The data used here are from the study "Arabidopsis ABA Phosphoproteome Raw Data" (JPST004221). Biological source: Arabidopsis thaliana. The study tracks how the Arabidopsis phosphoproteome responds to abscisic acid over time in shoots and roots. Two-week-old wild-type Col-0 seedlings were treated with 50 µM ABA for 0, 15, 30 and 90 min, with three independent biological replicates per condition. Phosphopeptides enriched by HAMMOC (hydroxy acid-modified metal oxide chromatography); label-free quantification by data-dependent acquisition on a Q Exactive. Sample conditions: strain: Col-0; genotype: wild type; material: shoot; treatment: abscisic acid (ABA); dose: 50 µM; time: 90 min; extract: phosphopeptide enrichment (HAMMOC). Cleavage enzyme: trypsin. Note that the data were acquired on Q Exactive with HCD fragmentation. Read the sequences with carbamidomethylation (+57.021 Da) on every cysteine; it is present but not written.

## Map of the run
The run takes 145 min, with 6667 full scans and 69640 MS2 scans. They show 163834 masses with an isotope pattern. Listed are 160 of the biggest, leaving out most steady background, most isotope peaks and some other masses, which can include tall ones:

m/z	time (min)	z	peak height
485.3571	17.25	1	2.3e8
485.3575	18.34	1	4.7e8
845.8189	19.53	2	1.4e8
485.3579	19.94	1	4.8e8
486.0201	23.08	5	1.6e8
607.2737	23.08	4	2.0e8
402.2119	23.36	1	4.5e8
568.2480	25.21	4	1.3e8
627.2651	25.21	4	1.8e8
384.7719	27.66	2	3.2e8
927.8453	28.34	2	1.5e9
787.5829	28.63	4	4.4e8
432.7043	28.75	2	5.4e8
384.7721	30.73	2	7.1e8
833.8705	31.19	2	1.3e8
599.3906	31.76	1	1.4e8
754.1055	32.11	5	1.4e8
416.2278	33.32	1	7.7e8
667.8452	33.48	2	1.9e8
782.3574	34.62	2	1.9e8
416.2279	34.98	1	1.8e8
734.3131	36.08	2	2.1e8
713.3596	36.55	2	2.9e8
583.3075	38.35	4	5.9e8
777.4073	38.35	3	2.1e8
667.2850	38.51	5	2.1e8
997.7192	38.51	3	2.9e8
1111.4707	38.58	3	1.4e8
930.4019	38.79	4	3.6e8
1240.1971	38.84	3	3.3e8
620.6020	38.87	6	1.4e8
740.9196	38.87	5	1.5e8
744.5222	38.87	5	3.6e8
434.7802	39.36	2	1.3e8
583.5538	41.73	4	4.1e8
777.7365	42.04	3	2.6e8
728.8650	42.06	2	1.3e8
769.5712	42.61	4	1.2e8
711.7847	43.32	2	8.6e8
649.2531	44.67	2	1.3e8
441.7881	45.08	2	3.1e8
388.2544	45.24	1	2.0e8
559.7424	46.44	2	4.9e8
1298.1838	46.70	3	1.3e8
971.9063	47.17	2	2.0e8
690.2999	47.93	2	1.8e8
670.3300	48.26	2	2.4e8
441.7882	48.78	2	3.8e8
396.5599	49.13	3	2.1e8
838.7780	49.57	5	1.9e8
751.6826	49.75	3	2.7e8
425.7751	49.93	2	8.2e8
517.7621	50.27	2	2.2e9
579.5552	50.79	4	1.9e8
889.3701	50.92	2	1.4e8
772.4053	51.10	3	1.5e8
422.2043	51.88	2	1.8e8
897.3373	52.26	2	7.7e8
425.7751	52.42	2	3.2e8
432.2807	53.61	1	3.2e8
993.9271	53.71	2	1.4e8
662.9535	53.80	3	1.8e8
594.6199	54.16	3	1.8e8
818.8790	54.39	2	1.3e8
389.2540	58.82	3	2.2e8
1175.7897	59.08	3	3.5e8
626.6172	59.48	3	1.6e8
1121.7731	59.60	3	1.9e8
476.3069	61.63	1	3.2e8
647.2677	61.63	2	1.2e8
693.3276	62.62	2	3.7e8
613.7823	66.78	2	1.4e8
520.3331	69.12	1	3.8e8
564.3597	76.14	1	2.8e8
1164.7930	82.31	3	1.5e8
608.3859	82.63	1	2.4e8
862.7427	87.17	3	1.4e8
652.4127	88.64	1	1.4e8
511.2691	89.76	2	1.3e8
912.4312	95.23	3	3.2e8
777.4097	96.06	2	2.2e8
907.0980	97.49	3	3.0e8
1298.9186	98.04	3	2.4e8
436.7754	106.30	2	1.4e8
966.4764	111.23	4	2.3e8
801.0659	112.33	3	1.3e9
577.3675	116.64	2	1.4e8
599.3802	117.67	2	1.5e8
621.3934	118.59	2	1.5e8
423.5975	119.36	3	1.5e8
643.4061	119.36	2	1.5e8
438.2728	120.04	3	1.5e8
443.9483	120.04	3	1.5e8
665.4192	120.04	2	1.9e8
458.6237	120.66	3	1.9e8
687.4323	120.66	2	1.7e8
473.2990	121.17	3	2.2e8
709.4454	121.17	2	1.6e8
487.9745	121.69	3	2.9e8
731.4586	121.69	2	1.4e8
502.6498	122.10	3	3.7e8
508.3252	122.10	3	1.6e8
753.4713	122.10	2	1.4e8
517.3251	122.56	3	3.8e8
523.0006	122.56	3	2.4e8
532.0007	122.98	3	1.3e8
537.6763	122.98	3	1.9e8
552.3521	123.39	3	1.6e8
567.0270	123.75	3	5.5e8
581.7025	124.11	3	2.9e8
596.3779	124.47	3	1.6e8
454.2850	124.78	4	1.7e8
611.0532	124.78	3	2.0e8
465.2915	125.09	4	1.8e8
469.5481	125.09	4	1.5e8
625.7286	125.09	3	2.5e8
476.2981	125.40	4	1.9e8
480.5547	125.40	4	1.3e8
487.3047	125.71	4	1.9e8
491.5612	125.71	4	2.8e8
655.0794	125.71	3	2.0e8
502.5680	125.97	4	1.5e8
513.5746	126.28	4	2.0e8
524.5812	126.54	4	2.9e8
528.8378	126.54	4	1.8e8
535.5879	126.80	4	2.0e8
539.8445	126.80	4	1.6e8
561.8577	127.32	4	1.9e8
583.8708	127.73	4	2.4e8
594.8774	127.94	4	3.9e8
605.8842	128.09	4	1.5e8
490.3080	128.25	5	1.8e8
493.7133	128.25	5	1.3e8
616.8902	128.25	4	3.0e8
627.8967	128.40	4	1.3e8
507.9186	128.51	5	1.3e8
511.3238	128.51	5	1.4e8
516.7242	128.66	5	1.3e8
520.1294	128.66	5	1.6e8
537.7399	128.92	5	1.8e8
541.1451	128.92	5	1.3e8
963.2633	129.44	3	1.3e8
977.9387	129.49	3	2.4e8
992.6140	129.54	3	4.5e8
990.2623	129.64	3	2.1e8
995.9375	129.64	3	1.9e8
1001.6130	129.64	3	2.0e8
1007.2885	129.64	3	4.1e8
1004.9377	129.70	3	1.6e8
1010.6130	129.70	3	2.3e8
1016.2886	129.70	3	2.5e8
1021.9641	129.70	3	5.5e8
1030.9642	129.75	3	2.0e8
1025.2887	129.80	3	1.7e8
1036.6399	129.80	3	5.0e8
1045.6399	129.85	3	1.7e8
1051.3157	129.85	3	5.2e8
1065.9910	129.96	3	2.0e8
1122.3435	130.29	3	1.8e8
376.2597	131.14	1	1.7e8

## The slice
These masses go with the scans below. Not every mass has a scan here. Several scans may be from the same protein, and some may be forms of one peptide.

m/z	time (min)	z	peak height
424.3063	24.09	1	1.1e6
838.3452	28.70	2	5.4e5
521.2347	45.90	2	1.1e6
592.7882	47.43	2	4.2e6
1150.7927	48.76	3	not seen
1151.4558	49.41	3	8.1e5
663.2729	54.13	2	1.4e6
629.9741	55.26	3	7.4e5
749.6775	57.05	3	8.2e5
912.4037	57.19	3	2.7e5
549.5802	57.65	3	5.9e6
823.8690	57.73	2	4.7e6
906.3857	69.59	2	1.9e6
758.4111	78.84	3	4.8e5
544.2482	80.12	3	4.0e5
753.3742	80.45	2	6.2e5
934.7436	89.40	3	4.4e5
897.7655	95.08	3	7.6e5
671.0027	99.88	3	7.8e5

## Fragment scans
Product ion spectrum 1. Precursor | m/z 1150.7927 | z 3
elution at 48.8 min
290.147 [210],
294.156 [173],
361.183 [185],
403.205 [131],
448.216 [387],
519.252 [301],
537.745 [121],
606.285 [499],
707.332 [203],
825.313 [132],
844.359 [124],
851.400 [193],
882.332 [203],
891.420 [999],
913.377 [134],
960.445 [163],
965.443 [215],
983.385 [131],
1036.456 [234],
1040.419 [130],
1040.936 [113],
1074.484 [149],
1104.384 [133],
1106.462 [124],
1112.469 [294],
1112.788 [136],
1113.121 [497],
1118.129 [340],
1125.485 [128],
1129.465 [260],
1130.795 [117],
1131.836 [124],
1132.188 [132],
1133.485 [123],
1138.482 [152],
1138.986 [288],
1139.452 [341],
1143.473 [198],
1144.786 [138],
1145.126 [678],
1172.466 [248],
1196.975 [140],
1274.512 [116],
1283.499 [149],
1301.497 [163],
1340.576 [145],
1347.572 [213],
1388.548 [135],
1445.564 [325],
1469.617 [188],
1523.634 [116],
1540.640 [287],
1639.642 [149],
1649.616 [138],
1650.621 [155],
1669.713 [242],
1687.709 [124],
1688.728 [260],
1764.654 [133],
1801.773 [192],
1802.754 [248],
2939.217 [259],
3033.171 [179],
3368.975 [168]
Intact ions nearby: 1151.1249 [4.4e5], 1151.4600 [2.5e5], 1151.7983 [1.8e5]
Annotation: y(9)+ 891.42; p-NH3+++ 1145.13; y(6)+ 606.29; y(4)+ 448.22; p-H3PO4+++ 1118.13; y(14)+ 1445.56; y(5)+ 519.25; b(14)+ 1540.64; p-CH4SO+++ 1129.47; y(11)+ 1172.47; b(15)-H2O+ 1669.71; b(9)+ 965.44; y(14)-H3PO4+ 1347.57; y(2)+ 290.15; y(17)++ 882.33; y(7)+ 707.33; b(8)+ 851.40; b(16)+ 1801.77; b(13)+ 1469.62; y(3)+ 361.18; b(3)+ 294.16; y(10)-H3PO4+ 960.45; y(12)+ 1301.50; y(16)+ isotope 1650.62; y(11)-H3PO4+ 1074.48; y(12)-H2O+ 1283.50; b(12)+ 1340.58; b(22)++ 1196.98; y(16)+ 1649.62; p-H2O+++ 1144.79; y(13)+ 1388.55; y(16)++ 825.31; y(10)-H2O+ 1040.42; b(10)+ 1125.49; b(15)+ 1687.71; b(15)++ 844.36; y(11)-H3PO4++ 537.75; b(14)-NH3+ 1523.63
Leading candidate: GHVSQNDLNCTNEAFNGM(ox)GSENS(ph)PSTSASADR - 0.99
Source protein: Dentin sialophosphoprotein-like protein (At5g07940, Q9FF08)

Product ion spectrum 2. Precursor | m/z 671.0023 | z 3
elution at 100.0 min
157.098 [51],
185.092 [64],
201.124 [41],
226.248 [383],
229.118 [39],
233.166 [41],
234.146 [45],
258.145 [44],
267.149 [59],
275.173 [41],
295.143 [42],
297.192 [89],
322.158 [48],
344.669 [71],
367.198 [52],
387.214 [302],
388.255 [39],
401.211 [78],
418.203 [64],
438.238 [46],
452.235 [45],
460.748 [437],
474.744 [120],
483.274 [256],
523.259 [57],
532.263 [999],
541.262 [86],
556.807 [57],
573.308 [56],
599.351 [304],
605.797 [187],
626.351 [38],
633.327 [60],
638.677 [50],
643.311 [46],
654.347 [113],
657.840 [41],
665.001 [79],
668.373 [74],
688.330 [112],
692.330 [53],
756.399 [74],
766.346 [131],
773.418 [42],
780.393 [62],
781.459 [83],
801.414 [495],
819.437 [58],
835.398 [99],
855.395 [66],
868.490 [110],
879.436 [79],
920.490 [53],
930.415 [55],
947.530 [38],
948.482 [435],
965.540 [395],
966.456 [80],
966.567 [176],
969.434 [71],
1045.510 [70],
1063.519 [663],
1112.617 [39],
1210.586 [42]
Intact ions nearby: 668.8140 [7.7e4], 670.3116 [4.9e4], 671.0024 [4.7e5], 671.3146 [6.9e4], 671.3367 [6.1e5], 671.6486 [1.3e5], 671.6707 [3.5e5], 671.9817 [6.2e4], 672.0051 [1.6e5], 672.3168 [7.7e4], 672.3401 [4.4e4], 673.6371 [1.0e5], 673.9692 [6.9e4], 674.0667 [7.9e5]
Annotation: y(9)++ 532.26; y(9)+ 1063.52; b(7)+ 801.41; b(8)+ 948.48; y(9)-H3PO4+ 965.54; y(5)+ 599.35; y(9)-H3PO4++ 483.27; y(10)++ 605.80; y(6)+ 766.35; b(8)++ 474.74; b(6)+ 654.35; y(8)-H3PO4+ 868.49; b(3)+ 297.19; b(5)+ 541.26; y(7)-H3PO4+ 781.46; y(8)+ 966.46; y(7)+ 879.44; p-H2O+++ 665.00; b(7)++ 401.21; y(6)-H3PO4+ 668.37; y(9)-H2O+ 1045.51; int(PS) 185.09; int(FF-CO) 267.15; y(10)-H3PO4++ 556.81; a(8)+ 920.49; int(PS-CO) 157.10; y(2)-NH3+ 258.15; y(10)+ 1210.59; int(FF) 295.14; a(7)+ 773.42; b(12)-H3PO4++ 657.84; int(SL) 201.12; y(2)+ 275.17; y(3)+ 388.26; y(10)-H3PO4+ 1112.62; int(DI) 229.12; a(6)+ 626.35
Leading candidate: PAKEDIFFPSLS(ph)PNLQK - 0.99
Source protein: F12K11.19 (Q9SHJ1)

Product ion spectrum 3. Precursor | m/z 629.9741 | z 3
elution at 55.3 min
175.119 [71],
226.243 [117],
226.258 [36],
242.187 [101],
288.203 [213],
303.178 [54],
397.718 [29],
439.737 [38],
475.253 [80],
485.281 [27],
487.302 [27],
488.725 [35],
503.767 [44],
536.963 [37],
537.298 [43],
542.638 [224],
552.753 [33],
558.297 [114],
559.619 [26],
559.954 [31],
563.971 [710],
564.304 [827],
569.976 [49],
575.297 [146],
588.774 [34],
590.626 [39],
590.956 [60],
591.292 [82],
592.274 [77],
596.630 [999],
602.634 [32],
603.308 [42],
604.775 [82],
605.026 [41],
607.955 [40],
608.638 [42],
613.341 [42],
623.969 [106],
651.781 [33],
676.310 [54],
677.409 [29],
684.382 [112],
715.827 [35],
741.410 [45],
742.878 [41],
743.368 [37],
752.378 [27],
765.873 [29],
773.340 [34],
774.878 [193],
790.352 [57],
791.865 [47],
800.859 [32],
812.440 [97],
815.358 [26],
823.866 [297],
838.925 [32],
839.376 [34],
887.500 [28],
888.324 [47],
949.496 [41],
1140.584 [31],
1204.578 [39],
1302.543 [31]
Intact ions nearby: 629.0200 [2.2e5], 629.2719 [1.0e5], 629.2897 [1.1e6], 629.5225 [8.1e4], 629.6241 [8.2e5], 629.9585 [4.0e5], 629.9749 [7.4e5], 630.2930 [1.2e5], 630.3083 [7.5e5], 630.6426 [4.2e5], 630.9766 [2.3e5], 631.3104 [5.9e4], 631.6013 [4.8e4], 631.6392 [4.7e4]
Annotation: y(14)++ 823.87; y(2)+ 288.20; y(14)-H3PO4++ 774.88; p-H2O+++ 623.97; b(2)+ 242.19; y(15)+++ 592.27; y(1)+ 175.12; y(7)-H3PO4+ 790.35; y(6)-H3PO4+ 676.31; y(7)+ 888.32; y(14)-CH4SO++ 791.87; p-CH4SO+++ 608.64; y(11)-H3PO4+ 1204.58; y(12)++ 715.83; y(13)++ 773.34; y(11)++ 651.78; b(14)++ 800.86; y(15)-H3PO4++ 838.93; b(8)+ 887.50; y(14)-NH3++ 815.36
Leading candidate: IKTDKPFGINGS(ph)M(ox)DLR - 0.99
Source protein: Photosystem II 10 kDa polypeptide, chloroplastic (PSBR, P27202)

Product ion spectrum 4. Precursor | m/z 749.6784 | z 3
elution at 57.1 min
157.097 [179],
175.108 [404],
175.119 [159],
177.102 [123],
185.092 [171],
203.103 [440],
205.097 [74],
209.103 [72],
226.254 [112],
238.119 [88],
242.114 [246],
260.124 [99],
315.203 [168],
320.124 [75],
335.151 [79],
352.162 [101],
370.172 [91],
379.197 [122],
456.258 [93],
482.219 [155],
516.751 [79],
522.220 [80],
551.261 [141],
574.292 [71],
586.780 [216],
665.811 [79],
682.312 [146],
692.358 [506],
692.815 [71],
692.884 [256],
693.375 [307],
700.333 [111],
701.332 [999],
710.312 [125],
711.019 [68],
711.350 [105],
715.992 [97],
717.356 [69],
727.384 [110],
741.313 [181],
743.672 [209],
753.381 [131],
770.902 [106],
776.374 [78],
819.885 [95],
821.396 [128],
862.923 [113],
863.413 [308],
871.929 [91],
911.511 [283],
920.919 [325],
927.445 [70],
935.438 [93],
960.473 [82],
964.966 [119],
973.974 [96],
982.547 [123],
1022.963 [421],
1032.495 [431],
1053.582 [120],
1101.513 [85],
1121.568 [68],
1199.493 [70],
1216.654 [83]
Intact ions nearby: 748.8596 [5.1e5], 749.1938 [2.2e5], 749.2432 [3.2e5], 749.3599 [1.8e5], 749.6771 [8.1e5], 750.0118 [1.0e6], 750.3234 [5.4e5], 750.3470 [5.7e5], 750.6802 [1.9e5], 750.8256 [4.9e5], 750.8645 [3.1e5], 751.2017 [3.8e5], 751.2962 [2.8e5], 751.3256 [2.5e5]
Annotation: b(2)+ 203.10; y(19)++ 1022.96; a(2)+ 175.11; y(17)++ 920.92; y(8)+ 911.51; b(3)-H2O+ 242.11; p-H2O+++ 743.67; b(2)-H2O+ 185.09; y(3)+ 315.20; y(19)+++ 682.31; y(9)+ 982.55; int(GF-CO) 177.10; y(10)+ 1053.58; y(14)-H3PO4++ 727.38; y(15)-H3PO4++ 770.90; b(3)+ 260.12; y(20)+++ 715.99; y(19)-H3PO4++ 973.97; y(15)++ 819.89; y(8)++ 456.26; y(17)-H3PO4++ 871.93; y(11)+ 1216.65; b(5)+ 522.22; y(14)++ 776.37; int(GFD) 320.12; int(GF) 205.10
Leading candidate: TTGFDSSS(ph)PAYAAPHFSKPAK - 0.99
Source protein: F12K11.19 (Q9SHJ1)

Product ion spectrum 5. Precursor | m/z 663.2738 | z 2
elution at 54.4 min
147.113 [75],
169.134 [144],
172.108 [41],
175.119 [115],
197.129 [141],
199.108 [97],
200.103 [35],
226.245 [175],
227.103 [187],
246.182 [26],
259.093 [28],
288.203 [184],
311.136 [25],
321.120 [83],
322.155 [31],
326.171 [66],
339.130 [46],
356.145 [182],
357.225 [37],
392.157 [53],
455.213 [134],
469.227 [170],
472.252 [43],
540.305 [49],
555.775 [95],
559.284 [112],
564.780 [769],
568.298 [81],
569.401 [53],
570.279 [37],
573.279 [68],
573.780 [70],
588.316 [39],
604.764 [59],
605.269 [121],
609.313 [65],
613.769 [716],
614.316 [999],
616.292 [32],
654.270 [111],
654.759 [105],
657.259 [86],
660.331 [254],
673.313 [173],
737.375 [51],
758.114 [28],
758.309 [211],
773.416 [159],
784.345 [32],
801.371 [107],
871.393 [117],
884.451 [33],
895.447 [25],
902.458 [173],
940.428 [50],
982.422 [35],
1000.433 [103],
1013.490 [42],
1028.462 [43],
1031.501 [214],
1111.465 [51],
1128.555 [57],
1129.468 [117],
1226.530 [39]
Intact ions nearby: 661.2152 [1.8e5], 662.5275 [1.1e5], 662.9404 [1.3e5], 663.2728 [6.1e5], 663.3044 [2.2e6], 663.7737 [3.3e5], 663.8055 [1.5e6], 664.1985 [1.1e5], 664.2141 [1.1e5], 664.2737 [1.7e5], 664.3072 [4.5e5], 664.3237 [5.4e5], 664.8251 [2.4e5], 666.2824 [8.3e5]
Annotation: y(5)+ 673.31; y(3)+ 469.23; y(1)+ 175.12; p-H2O++ 654.27; y(6)+ 801.37; p-NH3++ 654.76; y(5)-CH4SO+ 609.31; y(6)-CH4SO+ 737.38; y(9)-H3PO4+ 1028.46; a(2)+ 172.11; b(2)+ 200.10; y(4)+ 616.29; y(6)-NH3+ 784.35; y(2)+ 322.16
Leading candidate: QASS(ph)AQGFFM(ox)R - 0.60 or QAS(ph)SAQGFFM(ox)R - 0.30
Source protein: F12K11.19 (Q9SHJ1)

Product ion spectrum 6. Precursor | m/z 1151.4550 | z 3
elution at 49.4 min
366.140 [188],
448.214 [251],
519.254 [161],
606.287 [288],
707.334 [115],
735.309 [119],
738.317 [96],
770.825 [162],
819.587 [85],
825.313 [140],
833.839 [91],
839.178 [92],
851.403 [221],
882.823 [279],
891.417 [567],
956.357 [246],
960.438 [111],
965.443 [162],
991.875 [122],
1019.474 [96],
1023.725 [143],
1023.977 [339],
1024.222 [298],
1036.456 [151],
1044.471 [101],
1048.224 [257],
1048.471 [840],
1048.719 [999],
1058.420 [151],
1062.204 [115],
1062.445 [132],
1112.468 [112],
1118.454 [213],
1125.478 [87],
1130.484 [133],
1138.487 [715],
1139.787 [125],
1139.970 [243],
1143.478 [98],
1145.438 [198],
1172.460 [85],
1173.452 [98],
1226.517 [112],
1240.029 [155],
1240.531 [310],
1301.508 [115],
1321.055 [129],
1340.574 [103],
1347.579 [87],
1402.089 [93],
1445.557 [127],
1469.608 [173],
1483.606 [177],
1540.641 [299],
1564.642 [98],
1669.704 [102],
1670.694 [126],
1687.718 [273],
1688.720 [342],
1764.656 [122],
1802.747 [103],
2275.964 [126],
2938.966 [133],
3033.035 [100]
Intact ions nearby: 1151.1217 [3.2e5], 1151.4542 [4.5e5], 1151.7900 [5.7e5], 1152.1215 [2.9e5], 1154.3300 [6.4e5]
Annotation: y(9)+ 891.42; b(15)+ isotope 1688.72; b(14)+ 1540.64; y(6)+ 606.29; y(17)++ 882.82; b(15)+ 1687.72; y(4)+ 448.21; y(18)++ 956.36; b(8)+ 851.40; p-H3PO4+++ 1118.45; p-NH3+++ 1145.44; b(13)+ 1469.61; b(14)++ 770.83; b(9)+ 965.44; y(5)+ 519.25; y(10)+ 1058.42; y(16)++ 825.31; y(14)+ 1445.56; b(15)-NH3+ 1670.69; y(19)++ 991.88; y(17)+ 1764.66; b(13)++ 735.31; y(7)+ 707.33; y(12)+ 1301.51; b(11)+ 1226.52; y(10)-H3PO4+ 960.44; b(12)+ 1340.57; b(16)+ 1802.75; b(15)-H2O+ 1669.70; b(7)+ 738.32; y(17)-H3PO4++ 833.84; y(14)-H3PO4+ 1347.58; b(10)+ 1125.48; y(11)+ 1172.46
Leading candidate: GHVSQNDLNCTNEAFN(deam)GM(ox)GSENS(ph)PSTSASADR as its M+1 isotope - 0.90
Source protein: Dentin sialophosphoprotein-like protein (At5g07940, Q9FF08)

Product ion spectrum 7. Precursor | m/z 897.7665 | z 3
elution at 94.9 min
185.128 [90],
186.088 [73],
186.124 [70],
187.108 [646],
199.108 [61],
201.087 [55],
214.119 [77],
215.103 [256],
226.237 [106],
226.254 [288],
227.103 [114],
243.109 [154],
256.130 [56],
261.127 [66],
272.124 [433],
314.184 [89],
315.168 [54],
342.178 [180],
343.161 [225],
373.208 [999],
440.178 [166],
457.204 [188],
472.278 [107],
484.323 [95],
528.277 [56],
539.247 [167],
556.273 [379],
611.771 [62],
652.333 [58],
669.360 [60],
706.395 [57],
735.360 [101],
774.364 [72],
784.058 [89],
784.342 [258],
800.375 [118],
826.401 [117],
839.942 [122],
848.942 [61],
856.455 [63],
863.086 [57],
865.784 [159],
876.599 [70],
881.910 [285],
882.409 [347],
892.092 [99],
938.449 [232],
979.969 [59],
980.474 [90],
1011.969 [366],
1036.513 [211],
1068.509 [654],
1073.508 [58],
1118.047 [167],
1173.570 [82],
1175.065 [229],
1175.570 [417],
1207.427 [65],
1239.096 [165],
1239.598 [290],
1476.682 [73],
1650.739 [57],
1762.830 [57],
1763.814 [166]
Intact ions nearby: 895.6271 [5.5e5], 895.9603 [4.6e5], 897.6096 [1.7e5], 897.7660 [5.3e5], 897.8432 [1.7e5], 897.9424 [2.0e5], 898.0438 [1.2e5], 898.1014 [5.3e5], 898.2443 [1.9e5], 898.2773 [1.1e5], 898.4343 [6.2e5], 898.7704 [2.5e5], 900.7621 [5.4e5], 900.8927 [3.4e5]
Annotation: y(3)+ 373.21; y(19)++ 1068.51; y(3)++ 187.11; b(3)+ 272.12; y(21)++ isotope 1175.57; b(6)+ 556.27; y(18)++ 1011.97; y(16)++ isotope 882.41; y(23)++ isotope 1239.60; y(16)++ 881.91; b(2)+ 215.10; y(17)++ 938.45; y(21)++ 1175.07; b(4)+ 343.16; y(9)+ 1036.51; b(5)+ 457.20; int(VGAN) 342.18; b(6)-NH3+ 539.25; y(20)++ 1118.05; b(5)-NH3+ 440.18; y(23)++ 1239.10; int(GAN) 243.11; y(23)+++ 826.40; int(PE) 227.10; y(4)+ 472.28; p-NH3+++ 892.09; y(18)-CH4SO++ isotope 980.47; y(10)+ 1173.57; int(NV) 214.12; int(AN) 186.09; y(13)+ 1476.68; y(14)++ 774.36; int(NV-CO) 186.12; int(IM(ox)) 261.13; int(PE-CO) 199.11; b(7)+ 669.36; y(18)-CH4SO++ 979.97; b(7)-NH3+ 652.33; a(6)+ 528.28; a(4)+ 315.17
Leading candidate: DVGANVIM(ox)ISQASSEHSVCFAVPEK - 0.99
Source protein: Bifunctional aspartokinase/homoserine dehydrogenase 2, chloroplastic (AKHSDH2, O81852)

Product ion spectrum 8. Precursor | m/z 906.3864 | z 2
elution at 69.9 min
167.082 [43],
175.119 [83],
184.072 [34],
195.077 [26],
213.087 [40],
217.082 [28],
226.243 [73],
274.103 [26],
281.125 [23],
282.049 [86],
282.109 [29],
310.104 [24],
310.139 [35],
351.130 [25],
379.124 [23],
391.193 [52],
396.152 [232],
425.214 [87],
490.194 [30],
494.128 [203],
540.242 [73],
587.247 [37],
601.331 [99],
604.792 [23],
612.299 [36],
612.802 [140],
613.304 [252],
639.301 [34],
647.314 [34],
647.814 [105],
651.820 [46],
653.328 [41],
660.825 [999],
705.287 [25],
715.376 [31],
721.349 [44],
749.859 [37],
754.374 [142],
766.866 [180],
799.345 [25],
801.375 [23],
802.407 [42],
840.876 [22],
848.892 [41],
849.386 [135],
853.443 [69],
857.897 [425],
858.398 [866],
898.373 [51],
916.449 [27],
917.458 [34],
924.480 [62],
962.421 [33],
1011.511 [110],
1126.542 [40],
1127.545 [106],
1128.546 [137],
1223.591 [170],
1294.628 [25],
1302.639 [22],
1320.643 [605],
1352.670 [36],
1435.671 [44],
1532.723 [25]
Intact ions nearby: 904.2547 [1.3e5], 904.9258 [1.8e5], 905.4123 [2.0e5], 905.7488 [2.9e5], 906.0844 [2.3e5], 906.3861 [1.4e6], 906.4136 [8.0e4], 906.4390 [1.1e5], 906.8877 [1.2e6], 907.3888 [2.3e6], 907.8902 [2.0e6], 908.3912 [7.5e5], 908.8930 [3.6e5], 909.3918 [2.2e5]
Annotation: y(11)++ 612.80; y(10)+ isotope 1128.55; y(10)+ 1127.55; y(5)+ 601.33; y(1)+ 175.12; y(3)+ 391.19; y(7)+ 802.41; b(6)-H3PO4+ 587.25; y(12)-H3PO4++ 647.31; y(6)+ 715.38; b(5)-H3PO4+ 490.19; b(2)+ 217.08; y(8)+ 916.45; b(3)+ 274.10
Leading candidate: SEGFS(ph)PPNNSNPLSER - 0.90
Source protein: Dentin sialophosphoprotein-like protein (At5g07940, Q9FF08)

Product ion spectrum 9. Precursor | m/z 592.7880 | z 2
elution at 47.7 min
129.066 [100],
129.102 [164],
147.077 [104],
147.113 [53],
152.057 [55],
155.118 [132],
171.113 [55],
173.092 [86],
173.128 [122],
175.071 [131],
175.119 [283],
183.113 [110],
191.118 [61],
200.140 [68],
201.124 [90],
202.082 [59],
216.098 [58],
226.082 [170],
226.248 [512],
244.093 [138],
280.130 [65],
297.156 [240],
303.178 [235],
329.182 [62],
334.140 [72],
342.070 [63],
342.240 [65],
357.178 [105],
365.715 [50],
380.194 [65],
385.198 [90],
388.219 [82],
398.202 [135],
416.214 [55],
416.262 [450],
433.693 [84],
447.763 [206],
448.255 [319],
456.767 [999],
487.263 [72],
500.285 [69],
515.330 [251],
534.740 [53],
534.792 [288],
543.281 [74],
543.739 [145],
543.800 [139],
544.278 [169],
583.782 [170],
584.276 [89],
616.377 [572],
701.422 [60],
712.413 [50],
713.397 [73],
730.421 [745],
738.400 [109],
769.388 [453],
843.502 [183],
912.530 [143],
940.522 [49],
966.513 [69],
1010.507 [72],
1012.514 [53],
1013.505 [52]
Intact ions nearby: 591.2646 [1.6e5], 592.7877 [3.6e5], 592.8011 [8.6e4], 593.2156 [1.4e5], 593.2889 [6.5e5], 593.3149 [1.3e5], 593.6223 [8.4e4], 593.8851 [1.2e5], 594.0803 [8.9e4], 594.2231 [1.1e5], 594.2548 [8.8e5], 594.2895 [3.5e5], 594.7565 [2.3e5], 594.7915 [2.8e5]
Annotation: y(8)-H3PO4++ 456.77; y(6)+ 730.42; y(5)+ 616.38; y(3)+ 416.26; y(1)+ 175.12; y(4)+ 515.33; y(2)+ 303.18; y(7)+ 843.50; p-H2O++ 583.78; y(8)-H3PO4+ 912.53; p-H3PO4++ 543.80; b(3)-H3PO4+ 244.09; b(2)+ 175.07; int(TV-CO) 173.13; int(TV-H2O) 183.11; b(4)-H3PO4+ 357.18; a(2)+ 147.08; int(TV) 201.12; p-NH3++ 584.28; y(6)-NH3+ 713.40; y(8)+ 1010.51; y(9)-H3PO4++ 500.29; b(3)+ 342.07; int(LNT) 329.18; int(NT) 216.10; y(6)-H2O+ 712.41; y(6)++ 365.72
Leading candidate: SSS(ph)LNTVIQR - 0.99
Source protein: F12K11.19 (Q9SHJ1)

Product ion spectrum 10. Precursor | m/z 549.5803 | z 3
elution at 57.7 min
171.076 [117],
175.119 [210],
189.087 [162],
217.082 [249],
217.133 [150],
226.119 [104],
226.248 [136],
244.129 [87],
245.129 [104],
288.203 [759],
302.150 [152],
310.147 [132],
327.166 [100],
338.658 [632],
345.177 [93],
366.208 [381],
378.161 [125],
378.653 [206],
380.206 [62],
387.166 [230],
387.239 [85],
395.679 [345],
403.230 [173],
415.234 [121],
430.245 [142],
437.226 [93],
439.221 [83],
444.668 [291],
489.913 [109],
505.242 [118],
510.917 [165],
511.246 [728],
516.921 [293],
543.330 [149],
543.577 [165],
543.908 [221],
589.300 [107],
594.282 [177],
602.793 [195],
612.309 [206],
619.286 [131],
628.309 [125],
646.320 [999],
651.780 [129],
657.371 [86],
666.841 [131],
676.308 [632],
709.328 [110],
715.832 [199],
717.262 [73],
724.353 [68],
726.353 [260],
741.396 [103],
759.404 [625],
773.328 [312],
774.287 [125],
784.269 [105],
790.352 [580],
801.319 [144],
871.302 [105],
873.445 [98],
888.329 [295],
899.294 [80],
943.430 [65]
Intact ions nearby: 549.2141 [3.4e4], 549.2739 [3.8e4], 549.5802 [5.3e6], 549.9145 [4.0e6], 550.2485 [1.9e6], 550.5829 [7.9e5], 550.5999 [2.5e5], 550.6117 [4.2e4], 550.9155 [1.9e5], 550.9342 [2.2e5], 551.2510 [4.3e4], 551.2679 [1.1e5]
Against scan 3, the neutral mass is about 241.18 Da lighter. Recurring here: scan 3's y(1)+, y(2)+, y(7)+, y(11)++ and y(12)++. Shifted by that mass: that scan's b(8)+ to 646.32 (b(6)+ here).
Annotation: b(6)+ 646.32; y(2)+ 288.20; y(6)-H3PO4++ 338.66; y(6)-H3PO4+ 676.31; b(7)+ 759.40; y(7)-H3PO4+ 790.35; y(7)-H3PO4++ 395.68; y(7)+ 888.33; p-H3PO4+++ 516.92; y(7)++ 444.67; b(2)+ 217.08; p-NH3+++ 543.91; y(1)+ 175.12; y(12)++ 715.83; y(11)-H3PO4++ 602.79; y(3)+ 403.23; p-H2O+++ 543.58; a(2)+ 189.09; int(PFG) 302.15; int(PF-CO) 217.13; int(KPFG) 430.25; y(5)-H3PO4++ 310.15; y(12)-H3PO4++ 666.84; y(5)-H3PO4+ 619.29; y(11)++ 651.78; y(6)+ 774.29; b(6)-H2O+ 628.31; int(PFGI) 415.23; b(5)+ 589.30; y(7)-NH3+ 871.30; int(PF) 245.13; b(7)-H2O+ 741.40; b(3)-H2O+ 327.17; b(8)+ 873.45; b(3)+ 345.18; b(8)++ 437.23; int(DK) 244.13; y(5)+ 717.26; y(13)-H3PO4++ 724.35; b(7)++ 380.21
Leading candidate: TDKPFGINGS(ph)M(ox)DLR - 0.99
Source protein: Photosystem II 10 kDa polypeptide, chloroplastic (PSBR, P27202)

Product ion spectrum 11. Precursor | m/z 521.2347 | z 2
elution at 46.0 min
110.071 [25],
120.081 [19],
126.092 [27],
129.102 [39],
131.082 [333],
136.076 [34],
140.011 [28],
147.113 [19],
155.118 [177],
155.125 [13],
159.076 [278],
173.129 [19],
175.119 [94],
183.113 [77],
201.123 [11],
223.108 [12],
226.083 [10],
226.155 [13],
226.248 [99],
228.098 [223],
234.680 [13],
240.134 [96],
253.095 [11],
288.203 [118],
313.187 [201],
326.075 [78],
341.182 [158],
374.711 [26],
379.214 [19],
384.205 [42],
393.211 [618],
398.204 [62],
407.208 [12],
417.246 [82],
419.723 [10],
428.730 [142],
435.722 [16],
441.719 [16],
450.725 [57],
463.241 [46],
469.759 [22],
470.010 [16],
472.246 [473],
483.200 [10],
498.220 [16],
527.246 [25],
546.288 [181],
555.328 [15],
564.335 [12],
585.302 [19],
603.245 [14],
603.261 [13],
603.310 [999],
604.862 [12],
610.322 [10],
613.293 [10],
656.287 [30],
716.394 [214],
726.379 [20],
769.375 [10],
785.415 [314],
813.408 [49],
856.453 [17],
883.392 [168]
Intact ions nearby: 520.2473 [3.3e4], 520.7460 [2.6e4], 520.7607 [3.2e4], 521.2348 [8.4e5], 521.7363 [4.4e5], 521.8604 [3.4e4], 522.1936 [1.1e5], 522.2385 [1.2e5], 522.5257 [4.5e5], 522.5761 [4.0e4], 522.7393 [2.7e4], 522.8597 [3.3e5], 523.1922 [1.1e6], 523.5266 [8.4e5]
Annotation: y(5)+ 603.31; y(7)-H3PO4++ 393.21; p-H3PO4++ 472.25; a(2)+ 131.08; y(7)-H3PO4+ 785.42; b(2)+ 159.08; b(3)-H3PO4+ 228.10; y(6)+ 716.39; y(4)+ 546.29; y(7)+ 883.39; b(4)-H3PO4+ 341.18; y(8)-H3PO4++ 428.73; y(2)+ 288.20; y(1)+ 175.12; y(3)+ 417.25; b(3)+ 326.08; b(5)-H3PO4+ 398.20; b(7)-H3PO4+ 656.29; b(6)-H3PO4+ 527.25; y(5)-H2O+ 585.30; y(8)-H3PO4+ 856.45; b(8)-H3PO4+ 769.38
Leading candidate: SAS(ph)LGEELR - 0.99
Source protein: Ornithine aminotransferase, mitochondrial (DELTA-OAT, Q9FNK4)

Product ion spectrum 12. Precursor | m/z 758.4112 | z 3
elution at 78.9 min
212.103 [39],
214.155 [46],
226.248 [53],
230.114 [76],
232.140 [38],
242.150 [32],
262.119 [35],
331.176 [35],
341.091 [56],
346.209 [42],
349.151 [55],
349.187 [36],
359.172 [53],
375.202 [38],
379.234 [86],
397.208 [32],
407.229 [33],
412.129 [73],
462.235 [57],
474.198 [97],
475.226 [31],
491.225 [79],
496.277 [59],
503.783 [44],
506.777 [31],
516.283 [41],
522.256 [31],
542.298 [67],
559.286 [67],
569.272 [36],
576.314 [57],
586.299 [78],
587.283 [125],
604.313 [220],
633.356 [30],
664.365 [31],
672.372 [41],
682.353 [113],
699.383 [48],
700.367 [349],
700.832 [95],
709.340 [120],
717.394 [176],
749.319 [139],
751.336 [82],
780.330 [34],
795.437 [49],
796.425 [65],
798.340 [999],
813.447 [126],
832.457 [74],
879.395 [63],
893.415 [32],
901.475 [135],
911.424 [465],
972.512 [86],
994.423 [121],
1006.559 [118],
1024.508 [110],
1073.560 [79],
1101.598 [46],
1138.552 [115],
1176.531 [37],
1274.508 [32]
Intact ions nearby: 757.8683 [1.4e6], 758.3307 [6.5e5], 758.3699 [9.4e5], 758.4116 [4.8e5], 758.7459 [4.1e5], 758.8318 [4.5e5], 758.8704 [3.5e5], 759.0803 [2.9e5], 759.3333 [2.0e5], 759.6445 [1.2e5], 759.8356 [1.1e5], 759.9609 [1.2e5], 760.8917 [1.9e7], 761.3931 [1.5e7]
Annotation: y(7)+ 717.39; b(3)+ 230.11; b(11)-H2O++ 542.30; y(4)+ 462.24; b(11)+ 1101.60; b(3)-H2O+ 212.10
Leading candidate: ATGSKVRAAQMEVQVAAIAVCL - 0.60
Source protein: Ubiquitin-conjugating enzyme/RWD-like protein (ELC, A0A1I9LRG2), if the peptide is right

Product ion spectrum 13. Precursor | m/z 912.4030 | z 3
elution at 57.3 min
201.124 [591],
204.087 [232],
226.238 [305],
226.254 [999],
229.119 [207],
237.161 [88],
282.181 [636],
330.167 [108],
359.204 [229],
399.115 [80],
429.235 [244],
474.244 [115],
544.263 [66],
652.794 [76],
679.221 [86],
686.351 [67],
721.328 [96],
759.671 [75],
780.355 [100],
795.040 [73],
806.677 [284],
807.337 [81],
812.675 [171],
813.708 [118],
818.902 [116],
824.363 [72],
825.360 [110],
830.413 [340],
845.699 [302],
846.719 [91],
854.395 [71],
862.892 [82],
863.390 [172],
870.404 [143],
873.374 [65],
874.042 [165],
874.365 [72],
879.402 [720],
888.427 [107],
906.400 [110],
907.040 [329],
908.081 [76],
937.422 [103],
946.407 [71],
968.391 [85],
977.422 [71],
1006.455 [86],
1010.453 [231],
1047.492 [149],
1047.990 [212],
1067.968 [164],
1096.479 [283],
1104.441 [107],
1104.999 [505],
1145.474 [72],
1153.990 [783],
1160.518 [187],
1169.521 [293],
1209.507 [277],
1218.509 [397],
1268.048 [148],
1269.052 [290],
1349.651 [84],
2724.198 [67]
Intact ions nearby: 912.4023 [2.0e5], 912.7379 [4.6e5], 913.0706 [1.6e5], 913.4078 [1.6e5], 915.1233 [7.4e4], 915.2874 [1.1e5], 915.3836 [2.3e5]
Annotation: y(20)++ 1153.99; y(15)++ 879.40; b(3)-H2O+ 282.18; b(2)+ 201.12; y(20)-H3PO4++ 1105.00; y(21)++ 1218.51; y(15)-H3PO4++ 830.41; y(22)+++ 845.70; y(21)-H3PO4++ 1169.52; y(9)+ 1096.48; y(21)-H2O++ 1209.51; b(4)+ 429.24; y(17)++ 1010.45; y(3)+ 359.20; y(19)-H3PO4++ isotope 1047.99; int(VE) 229.12; b(8)+ 863.39; y(21)+++ 812.68; y(18)++ 1067.97; y(19)-H3PO4++ 1047.49; y(22)++ 1268.05; y(8)-H3PO4+ 870.40; p-H2O+++ 906.40; int(TVE) 330.17; y(8)+ 968.39; y(11)++ 652.79; y(20)-NH3++ 1145.47; b(5)+ 544.26
Leading candidate: VTVEN(deam)GDFDPQEVAHKGEQQS(ph)PSR - 0.90
Source protein: Dentin sialophosphoprotein-like protein (At5g07940, Q9FF08)

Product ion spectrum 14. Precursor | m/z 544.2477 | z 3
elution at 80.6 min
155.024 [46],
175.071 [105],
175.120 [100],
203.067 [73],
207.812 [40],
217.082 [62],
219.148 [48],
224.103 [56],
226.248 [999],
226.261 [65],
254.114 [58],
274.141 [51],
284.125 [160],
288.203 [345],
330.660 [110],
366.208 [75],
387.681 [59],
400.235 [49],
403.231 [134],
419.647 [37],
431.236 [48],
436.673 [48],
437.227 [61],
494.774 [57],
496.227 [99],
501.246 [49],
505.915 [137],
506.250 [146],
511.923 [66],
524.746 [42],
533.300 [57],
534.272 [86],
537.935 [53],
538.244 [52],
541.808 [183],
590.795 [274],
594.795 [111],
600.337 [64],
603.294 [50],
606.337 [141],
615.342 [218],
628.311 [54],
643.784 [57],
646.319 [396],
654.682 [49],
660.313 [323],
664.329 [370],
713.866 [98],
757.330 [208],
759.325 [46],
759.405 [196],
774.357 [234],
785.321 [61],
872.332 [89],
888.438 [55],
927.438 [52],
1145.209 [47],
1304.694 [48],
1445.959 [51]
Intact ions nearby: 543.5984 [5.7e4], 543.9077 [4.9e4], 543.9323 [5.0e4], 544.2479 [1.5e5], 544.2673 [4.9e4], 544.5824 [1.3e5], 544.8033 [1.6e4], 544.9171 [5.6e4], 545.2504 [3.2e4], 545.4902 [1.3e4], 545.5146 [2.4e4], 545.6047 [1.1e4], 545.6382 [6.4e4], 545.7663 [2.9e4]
Compared with scan 10, this peptide measures about 16.00 Da lighter. Shared peaks include that scan's b(2)+, b(6)+, b(7)+, b(8)++, y(1)+, y(2)+ and y(3)+. Shifted by that mass, divided by the ion's charge: scan 10's y(7)+ to 872.33, y(7)++ to 436.67, y(11)++ to 643.78.
Annotation: b(6)+ 646.32; y(2)+ 288.20; y(6)-H3PO4+ 660.31; y(7)-H3PO4+ 774.36; b(7)+ 759.41; y(3)+ 403.23; y(11)-H3PO4++ 594.80; y(6)-H3PO4++ 330.66; y(1)+ 175.12; y(7)+ 872.33; y(4)+ 534.27; b(2)+ 217.08; b(8)++ 437.23; y(7)-H3PO4++ 387.68; y(11)++ 643.78; b(6)-H2O+ 628.31; p-H2O+++ 538.24; y(5)-H3PO4+ 603.29; y(7)++ 436.67
Leading candidate: TDKPFGINGS(ph)MDLR - 0.99
Source protein: Photosystem II 10 kDa polypeptide, chloroplastic (PSBR, P27202)

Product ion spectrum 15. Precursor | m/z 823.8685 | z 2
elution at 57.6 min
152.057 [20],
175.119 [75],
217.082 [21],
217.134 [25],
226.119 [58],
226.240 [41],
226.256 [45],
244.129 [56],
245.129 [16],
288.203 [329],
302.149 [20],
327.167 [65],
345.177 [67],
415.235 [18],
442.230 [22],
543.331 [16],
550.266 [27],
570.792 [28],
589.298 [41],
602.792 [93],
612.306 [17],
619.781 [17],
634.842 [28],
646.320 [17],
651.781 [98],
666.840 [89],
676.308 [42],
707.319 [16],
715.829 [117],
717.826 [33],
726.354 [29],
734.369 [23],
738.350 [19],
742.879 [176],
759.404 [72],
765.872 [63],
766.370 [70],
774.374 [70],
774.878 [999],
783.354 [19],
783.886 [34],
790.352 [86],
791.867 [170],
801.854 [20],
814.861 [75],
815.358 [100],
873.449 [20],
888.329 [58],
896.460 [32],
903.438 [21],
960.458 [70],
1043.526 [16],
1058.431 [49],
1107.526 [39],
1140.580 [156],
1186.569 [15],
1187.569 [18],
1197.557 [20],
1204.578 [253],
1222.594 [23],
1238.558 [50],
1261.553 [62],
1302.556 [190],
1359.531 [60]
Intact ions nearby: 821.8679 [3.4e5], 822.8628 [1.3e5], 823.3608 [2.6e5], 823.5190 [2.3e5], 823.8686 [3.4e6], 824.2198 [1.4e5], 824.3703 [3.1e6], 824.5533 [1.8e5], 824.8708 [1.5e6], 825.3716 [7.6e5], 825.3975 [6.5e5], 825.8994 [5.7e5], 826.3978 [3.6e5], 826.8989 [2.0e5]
Same neutral mass as scan 10, at another charge and at about the same time. Shared peaks include scan 10's b(6)+, b(7)+, b(8)+, y(1)+, y(2)+, y(7)+, y(11)++ and y(12)++.
Annotation: p-H3PO4++ 774.88; y(2)+ 288.20; y(11)-H3PO4+ 1204.58; y(11)+ 1302.56; p-CH4SO++ 791.87; y(12)++ 715.83; p-NH3++ 815.36; y(11)++ 651.78; y(11)-H3PO4++ 602.79; y(12)-H3PO4++ 666.84; y(7)-H3PO4+ 790.35; y(1)+ 175.12; p-H2O++ 814.86; b(7)+ 759.40; y(9)-H3PO4+ 960.46; b(3)+ 345.18; b(3)-H2O+ 327.17; b(12)-H3PO4+ 1261.55; b(12)+ 1359.53; y(7)+ 888.33; int(DK) 244.13; y(11)-CH4SO+ 1238.56; y(9)+ 1058.43; y(6)-H3PO4+ 676.31; b(5)+ 589.30; y(10)-H3PO4+ 1107.53; y(4)+ 550.27; int(PF-CO) 217.13; b(4)+ 442.23; b(2)+ 217.08; y(8)-H3PO4+ 903.44; int(PFG) 302.15; b(8)+ 873.45; int(PFGI) 415.24; b(6)+ 646.32; y(11)-CH4SO++ 619.78; int(PF) 245.13; y(12)-NH3++ 707.32
Leading candidate: TDKPFGINGS(ph)M(ox)DLR - 0.99
Source protein: Photosystem II 10 kDa polypeptide, chloroplastic (PSBR, P27202)

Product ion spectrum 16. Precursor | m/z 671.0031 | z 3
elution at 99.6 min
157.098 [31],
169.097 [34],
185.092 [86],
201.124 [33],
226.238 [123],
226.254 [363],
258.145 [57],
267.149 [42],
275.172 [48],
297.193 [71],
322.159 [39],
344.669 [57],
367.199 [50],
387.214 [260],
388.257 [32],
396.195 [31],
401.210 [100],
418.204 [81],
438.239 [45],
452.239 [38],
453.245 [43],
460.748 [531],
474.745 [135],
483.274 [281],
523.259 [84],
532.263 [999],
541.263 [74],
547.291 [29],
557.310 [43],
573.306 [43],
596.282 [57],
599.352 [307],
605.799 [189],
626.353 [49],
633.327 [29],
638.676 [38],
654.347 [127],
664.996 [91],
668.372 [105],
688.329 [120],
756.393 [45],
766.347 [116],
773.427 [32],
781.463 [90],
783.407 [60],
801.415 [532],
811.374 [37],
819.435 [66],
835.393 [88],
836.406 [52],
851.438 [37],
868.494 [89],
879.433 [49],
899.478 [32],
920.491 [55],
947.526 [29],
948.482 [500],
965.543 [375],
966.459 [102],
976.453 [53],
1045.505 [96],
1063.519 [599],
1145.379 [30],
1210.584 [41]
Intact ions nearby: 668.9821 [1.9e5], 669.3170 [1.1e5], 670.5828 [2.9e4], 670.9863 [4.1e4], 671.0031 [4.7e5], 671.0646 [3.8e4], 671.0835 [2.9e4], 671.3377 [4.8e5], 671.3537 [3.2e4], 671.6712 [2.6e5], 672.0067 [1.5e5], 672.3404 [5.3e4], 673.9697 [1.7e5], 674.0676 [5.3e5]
Same precursor as scan 2 and at about the same time. Shared peaks include that scan's y(5)+, y(6)+, y(7)+, y(8)+, y(9)+, y(9)++, y(10)+ and y(10)++.
Annotation: y(9)++ 532.26; y(9)+ 1063.52; b(7)+ 801.42; b(8)+ 948.48; y(9)-H3PO4+ 965.54; y(5)+ 599.35; y(9)-H3PO4++ 483.27; y(10)++ 605.80; b(8)++ 474.75; b(6)+ 654.35; y(6)+ 766.35; y(6)-H3PO4+ 668.37; y(8)+ 966.46; b(7)++ 401.21; y(9)-H2O+ 1045.51; p-H2O+++ 665.00; y(7)-H3PO4+ 781.46; y(8)-H3PO4+ 868.49; int(PS) 185.09; int(DIFF) 523.26; b(5)+ 541.26; b(3)+ 297.19; b(7)-H2O+ 783.41; y(2)-NH3+ 258.15; a(8)+ 920.49; y(7)+ 879.43; a(6)+ 626.35; y(2)+ 275.17; int(PNLQ) 453.25; y(10)+ 1210.58; b(2)+ 169.10; int(SL) 201.12; y(3)+ 388.26; int(PS-CO) 157.10
Leading candidate: PAKEDIFFPSLS(ph)PNLQK - 0.99
Source protein: F12K11.19 (Q9SHJ1)

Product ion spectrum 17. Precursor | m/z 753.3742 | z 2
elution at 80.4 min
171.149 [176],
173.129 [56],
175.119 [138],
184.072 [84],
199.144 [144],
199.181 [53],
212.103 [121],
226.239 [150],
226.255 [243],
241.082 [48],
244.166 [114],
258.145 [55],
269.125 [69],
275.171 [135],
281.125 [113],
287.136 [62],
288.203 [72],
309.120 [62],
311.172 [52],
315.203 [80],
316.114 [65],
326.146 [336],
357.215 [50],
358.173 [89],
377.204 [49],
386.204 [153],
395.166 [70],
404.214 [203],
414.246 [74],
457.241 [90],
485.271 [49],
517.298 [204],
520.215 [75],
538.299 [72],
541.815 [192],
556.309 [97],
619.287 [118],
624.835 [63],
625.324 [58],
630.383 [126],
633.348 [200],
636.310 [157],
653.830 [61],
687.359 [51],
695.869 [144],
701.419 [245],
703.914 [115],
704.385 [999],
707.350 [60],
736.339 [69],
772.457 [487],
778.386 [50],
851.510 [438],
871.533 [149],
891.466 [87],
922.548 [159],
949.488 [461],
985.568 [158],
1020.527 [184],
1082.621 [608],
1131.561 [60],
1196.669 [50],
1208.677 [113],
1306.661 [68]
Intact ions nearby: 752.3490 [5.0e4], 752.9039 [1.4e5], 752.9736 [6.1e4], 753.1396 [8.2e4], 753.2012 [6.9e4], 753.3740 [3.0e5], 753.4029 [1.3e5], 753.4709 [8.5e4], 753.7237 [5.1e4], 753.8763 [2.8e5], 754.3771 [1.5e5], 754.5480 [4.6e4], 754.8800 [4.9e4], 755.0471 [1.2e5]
Annotation: p-H3PO4++ 704.39; y(10)+ 1082.62; y(7)+ 772.46; b(4)-H3PO4+ 326.15; y(6)+ 701.42; y(4)+ 517.30; y(3)+ 404.21; y(12)-H3PO4++ 633.35; y(10)++ 541.82; y(9)+ 985.57; b(7)-H3PO4+ 636.31; y(3)-H2O+ 386.20; y(8)+ 871.53; y(2)+ 275.17; y(5)+ 630.38; b(3)-H3PO4+ 212.10; b(10)-H3PO4+ 891.47; b(8)-H3PO4+ 707.35; y(2)-NH3+ 258.15; int(PNV) 311.17; b(9)-H3PO4+ 778.39; y(11)+ 1196.67
Leading candidate: AAS(ph)NPNVAALIEQK - 0.99
Source protein: Dentin sialophosphoprotein-like protein (At5g07940, Q9FF08)

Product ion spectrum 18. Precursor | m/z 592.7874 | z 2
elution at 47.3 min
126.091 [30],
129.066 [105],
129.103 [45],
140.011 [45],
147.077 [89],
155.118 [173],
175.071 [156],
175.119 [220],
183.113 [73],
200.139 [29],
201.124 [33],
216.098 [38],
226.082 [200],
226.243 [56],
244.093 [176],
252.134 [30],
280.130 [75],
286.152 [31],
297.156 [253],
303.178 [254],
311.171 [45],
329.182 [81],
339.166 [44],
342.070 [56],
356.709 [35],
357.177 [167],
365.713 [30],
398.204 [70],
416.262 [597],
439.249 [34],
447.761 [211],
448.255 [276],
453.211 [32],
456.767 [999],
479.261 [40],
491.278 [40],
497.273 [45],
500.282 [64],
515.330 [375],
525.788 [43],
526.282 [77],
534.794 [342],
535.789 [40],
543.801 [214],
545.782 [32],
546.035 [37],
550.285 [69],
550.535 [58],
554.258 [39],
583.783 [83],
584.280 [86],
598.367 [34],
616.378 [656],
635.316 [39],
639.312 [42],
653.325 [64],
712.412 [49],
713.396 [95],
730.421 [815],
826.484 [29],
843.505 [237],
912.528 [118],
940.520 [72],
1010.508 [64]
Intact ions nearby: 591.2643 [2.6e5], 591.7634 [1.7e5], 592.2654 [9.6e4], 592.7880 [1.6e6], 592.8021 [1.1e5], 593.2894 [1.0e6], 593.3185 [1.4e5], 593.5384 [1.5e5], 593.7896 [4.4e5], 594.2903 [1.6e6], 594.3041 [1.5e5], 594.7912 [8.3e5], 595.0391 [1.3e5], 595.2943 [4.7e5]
The same precursor as scan 9 and at about the same time. The peaks in common include that scan's y(2)+, y(3)+, y(4)+, y(5)+, y(6)+, y(6)++, y(7)+ and y(8)+.
Annotation: y(8)-H3PO4++ 456.77; y(6)+ 730.42; y(5)+ 616.38; y(3)+ 416.26; y(4)+ 515.33; y(2)+ 303.18; y(7)+ 843.51; y(1)+ 175.12; p-H3PO4++ 543.80; b(3)-H3PO4+ 244.09; b(4)-H3PO4+ 357.18; b(2)+ 175.07; y(8)-H3PO4+ 912.53; y(6)-NH3+ 713.40; a(2)+ 147.08; p-NH3++ 584.28; p-H2O++ 583.78; int(LNT) 329.18; int(TV-H2O) 183.11; y(9)-H3PO4++ 500.28; y(8)+ 1010.51; b(3)+ 342.07; y(6)-H2O+ 712.41; int(LNT-H2O) 311.17; int(NT) 216.10; y(6)-H2O++ 356.71; y(5)-H2O+ 598.37; int(TV) 201.12; y(2)-NH3+ 286.15; y(6)++ 365.71; y(7)-NH3+ 826.48
Leading candidate: SSS(ph)LNTVIQR - 0.99
Source protein: F12K11.19 (Q9SHJ1)

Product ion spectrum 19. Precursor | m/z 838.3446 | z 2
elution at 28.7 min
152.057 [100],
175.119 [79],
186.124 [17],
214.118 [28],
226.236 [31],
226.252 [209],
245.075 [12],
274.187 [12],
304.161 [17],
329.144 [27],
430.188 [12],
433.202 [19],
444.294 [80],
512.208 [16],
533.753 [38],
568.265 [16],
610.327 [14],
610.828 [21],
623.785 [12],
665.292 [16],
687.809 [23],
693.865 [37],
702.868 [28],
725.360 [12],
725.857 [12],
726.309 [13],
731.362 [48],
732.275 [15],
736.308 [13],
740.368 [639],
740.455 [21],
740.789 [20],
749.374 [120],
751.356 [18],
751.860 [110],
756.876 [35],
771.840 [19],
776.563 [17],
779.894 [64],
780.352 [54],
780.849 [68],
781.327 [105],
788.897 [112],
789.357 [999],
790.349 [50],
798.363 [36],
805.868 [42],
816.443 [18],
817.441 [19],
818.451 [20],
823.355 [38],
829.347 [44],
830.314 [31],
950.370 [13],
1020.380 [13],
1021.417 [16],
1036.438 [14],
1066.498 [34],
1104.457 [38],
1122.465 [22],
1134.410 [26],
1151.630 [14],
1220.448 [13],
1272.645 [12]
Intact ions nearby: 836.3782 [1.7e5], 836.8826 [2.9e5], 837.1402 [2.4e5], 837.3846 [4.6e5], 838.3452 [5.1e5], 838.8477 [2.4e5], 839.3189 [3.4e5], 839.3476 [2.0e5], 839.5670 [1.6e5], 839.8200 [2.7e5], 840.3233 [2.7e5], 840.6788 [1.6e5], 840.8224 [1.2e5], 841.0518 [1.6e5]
Annotation: p-H3PO4++ 789.36; y(4)+ 444.29; y(1)+ 175.12; p-H2O++ 829.35; y(9)++ 533.75; y(9)+ 1066.50; b(10)-H3PO4+ 1134.41; y(7)-NH3++ 433.20; y(10)-H3PO4++ 568.27; b(5)-H3PO4+ 512.21; b(8)+ 950.37; y(6)+ 726.31; y(12)-H2O++ 736.31; y(2)+ 274.19
Leading candidate: GEQQS(ph)PSRS(ph)DGLVR - 0.85
Source protein: Dentin sialophosphoprotein-like protein (At5g07940, Q9FF08)

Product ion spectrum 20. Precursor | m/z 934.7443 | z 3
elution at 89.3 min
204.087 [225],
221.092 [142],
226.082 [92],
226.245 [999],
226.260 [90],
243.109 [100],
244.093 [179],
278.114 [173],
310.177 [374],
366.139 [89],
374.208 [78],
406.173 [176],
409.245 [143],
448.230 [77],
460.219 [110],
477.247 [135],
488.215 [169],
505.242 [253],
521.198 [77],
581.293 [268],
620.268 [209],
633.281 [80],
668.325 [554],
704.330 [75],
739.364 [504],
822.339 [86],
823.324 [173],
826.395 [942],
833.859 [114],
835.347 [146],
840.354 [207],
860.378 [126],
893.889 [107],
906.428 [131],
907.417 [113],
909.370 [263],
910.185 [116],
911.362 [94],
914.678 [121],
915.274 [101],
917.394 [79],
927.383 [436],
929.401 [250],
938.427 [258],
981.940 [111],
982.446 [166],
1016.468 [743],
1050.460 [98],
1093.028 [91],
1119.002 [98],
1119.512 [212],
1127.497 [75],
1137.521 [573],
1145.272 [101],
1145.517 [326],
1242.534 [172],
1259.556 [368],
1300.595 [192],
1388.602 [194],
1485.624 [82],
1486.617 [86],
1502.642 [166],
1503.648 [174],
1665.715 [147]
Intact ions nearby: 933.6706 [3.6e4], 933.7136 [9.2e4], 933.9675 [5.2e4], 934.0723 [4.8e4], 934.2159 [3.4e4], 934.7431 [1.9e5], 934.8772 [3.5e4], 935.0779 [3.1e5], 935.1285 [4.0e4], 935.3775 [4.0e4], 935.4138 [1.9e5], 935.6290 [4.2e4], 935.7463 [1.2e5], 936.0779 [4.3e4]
Annotation: y(8)+ 826.40; y(9)+ 1016.47; b(11)+ 1137.52; y(6)+ 668.33; y(7)+ 739.36; b(9)+ 927.38; y(2)+ 310.18; y(11)+ 1259.56; y(10)+ 1145.52; y(5)+ 581.29; b(9)-H2O+ 909.37; y(16)++ 938.43; b(5)+ 505.24; b(11)-H2O+ 1119.51; b(6)+ 620.27; b(8)+ 840.35; y(12)+ 1388.60; b(12)+ 1300.60; int(NE) 244.09; b(4)+ 406.17; y(13)+ isotope 1503.65; b(8)-NH3+ 823.32; int(YN) 278.11; y(11)-NH3+ 1242.53; b(5)-NH3+ 488.22; y(17)++ isotope 982.45; y(13)+ 1502.64; y(14)+ 1665.72; y(3)+ 409.25; b(2)+ 221.09; a(5)+ 477.25; y(17)++ 981.94; int(GAN) 243.11; int(NE-H2O) 226.08; b(8)-H2O+ 822.34; y(13)-NH3+ isotope 1486.62; y(13)-NH3+ 1485.62; int(PIY) 374.21; int(YNEN) 521.20; y(10)-H2O+ 1127.50
Leading candidate: YGANVDGYSPIYNENEW(kyn)SASGDVYK - 0.90
Source protein: Photosystem II 10 kDa polypeptide, chloroplastic (PSBR, P27202)

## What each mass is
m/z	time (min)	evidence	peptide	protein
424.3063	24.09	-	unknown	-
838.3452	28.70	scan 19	GEQQS(ph)PSRS(ph)DGLVR	Dentin sialophosphoprotein-like protein (Q9FF08)
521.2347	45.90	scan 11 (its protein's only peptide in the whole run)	SAS(ph)LGEELR	DELTA-OAT (rests on one peptide)
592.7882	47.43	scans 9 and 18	SSS(ph)LNTVIQR	F12K11.19 (Q9SHJ1)
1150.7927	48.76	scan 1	GHVSQNDLNCTNEAFNGM(ox)GSENS(ph)PSTSASADR	Dentin sialophosphoprotein-like protein (Q9FF08)
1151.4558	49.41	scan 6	GHVSQNDLNCTNEAFN(deam)GM(ox)GSENS(ph)PSTSASADR as its M+1 isotope	Dentin sialophosphoprotein-like protein (Q9FF08)
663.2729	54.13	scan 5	QASS(ph)AQGFFM(ox)R (site uncertain)	F12K11.19 (Q9SHJ1)
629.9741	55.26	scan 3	IKTDKPFGINGS(ph)M(ox)DLR	PSBR
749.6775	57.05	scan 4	TTGFDSSS(ph)PAYAAPHFSKPAK	F12K11.19 (Q9SHJ1)
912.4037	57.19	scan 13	VTVEN(deam)GDFDPQEVAHKGEQQS(ph)PSR	Dentin sialophosphoprotein-like protein (Q9FF08)
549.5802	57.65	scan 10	TDKPFGINGS(ph)M(ox)DLR	PSBR
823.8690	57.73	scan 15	TDKPFGINGS(ph)M(ox)DLR	PSBR
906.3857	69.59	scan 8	SEGFS(ph)PPNNSNPLSER	Dentin sialophosphoprotein-like protein (Q9FF08)
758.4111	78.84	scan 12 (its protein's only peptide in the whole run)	ATGSKVRAAQMEVQVAAIAVCL (uncertain)	ELC, if the peptide is right (rests on one peptide)
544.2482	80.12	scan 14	TDKPFGINGS(ph)MDLR	PSBR
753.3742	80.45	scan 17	AAS(ph)NPNVAALIEQK	Dentin sialophosphoprotein-like protein (Q9FF08)
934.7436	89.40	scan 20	YGANVDGYSPIYNENEW(kyn)SASGDVYK	PSBR
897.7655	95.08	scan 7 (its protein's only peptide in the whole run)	DVGANVIM(ox)ISQASSEHSVCFAVPEK	AKHSDH2 (rests on one peptide)
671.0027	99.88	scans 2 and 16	PAKEDIFFPSLS(ph)PNLQK	F12K11.19 (Q9SHJ1)

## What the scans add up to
- Scans 1, 6, 8, 13, 17 and 19: 5 peptides of Dentin sialophosphoprotein-like protein (At5g07940, Q9FF08). These scans cover residues 601-614, 770-801, 1138-1167 and 1411-1426 of its 1526 residues.
- Scans 2, 4, 5, 9, 16 and 18: 4 peptides of F12K11.19 (Q9SHJ1). These scans cover residues 64-73, 125-135 and 159-193 of its 300 residues.
- Scans 3, 10, 14, 15 and 20: 3 peptides of Photosystem II 10 kDa polypeptide, chloroplastic (PSBR, P27202). These scans cover residues 47-62 and 84-108 of its 140 residues.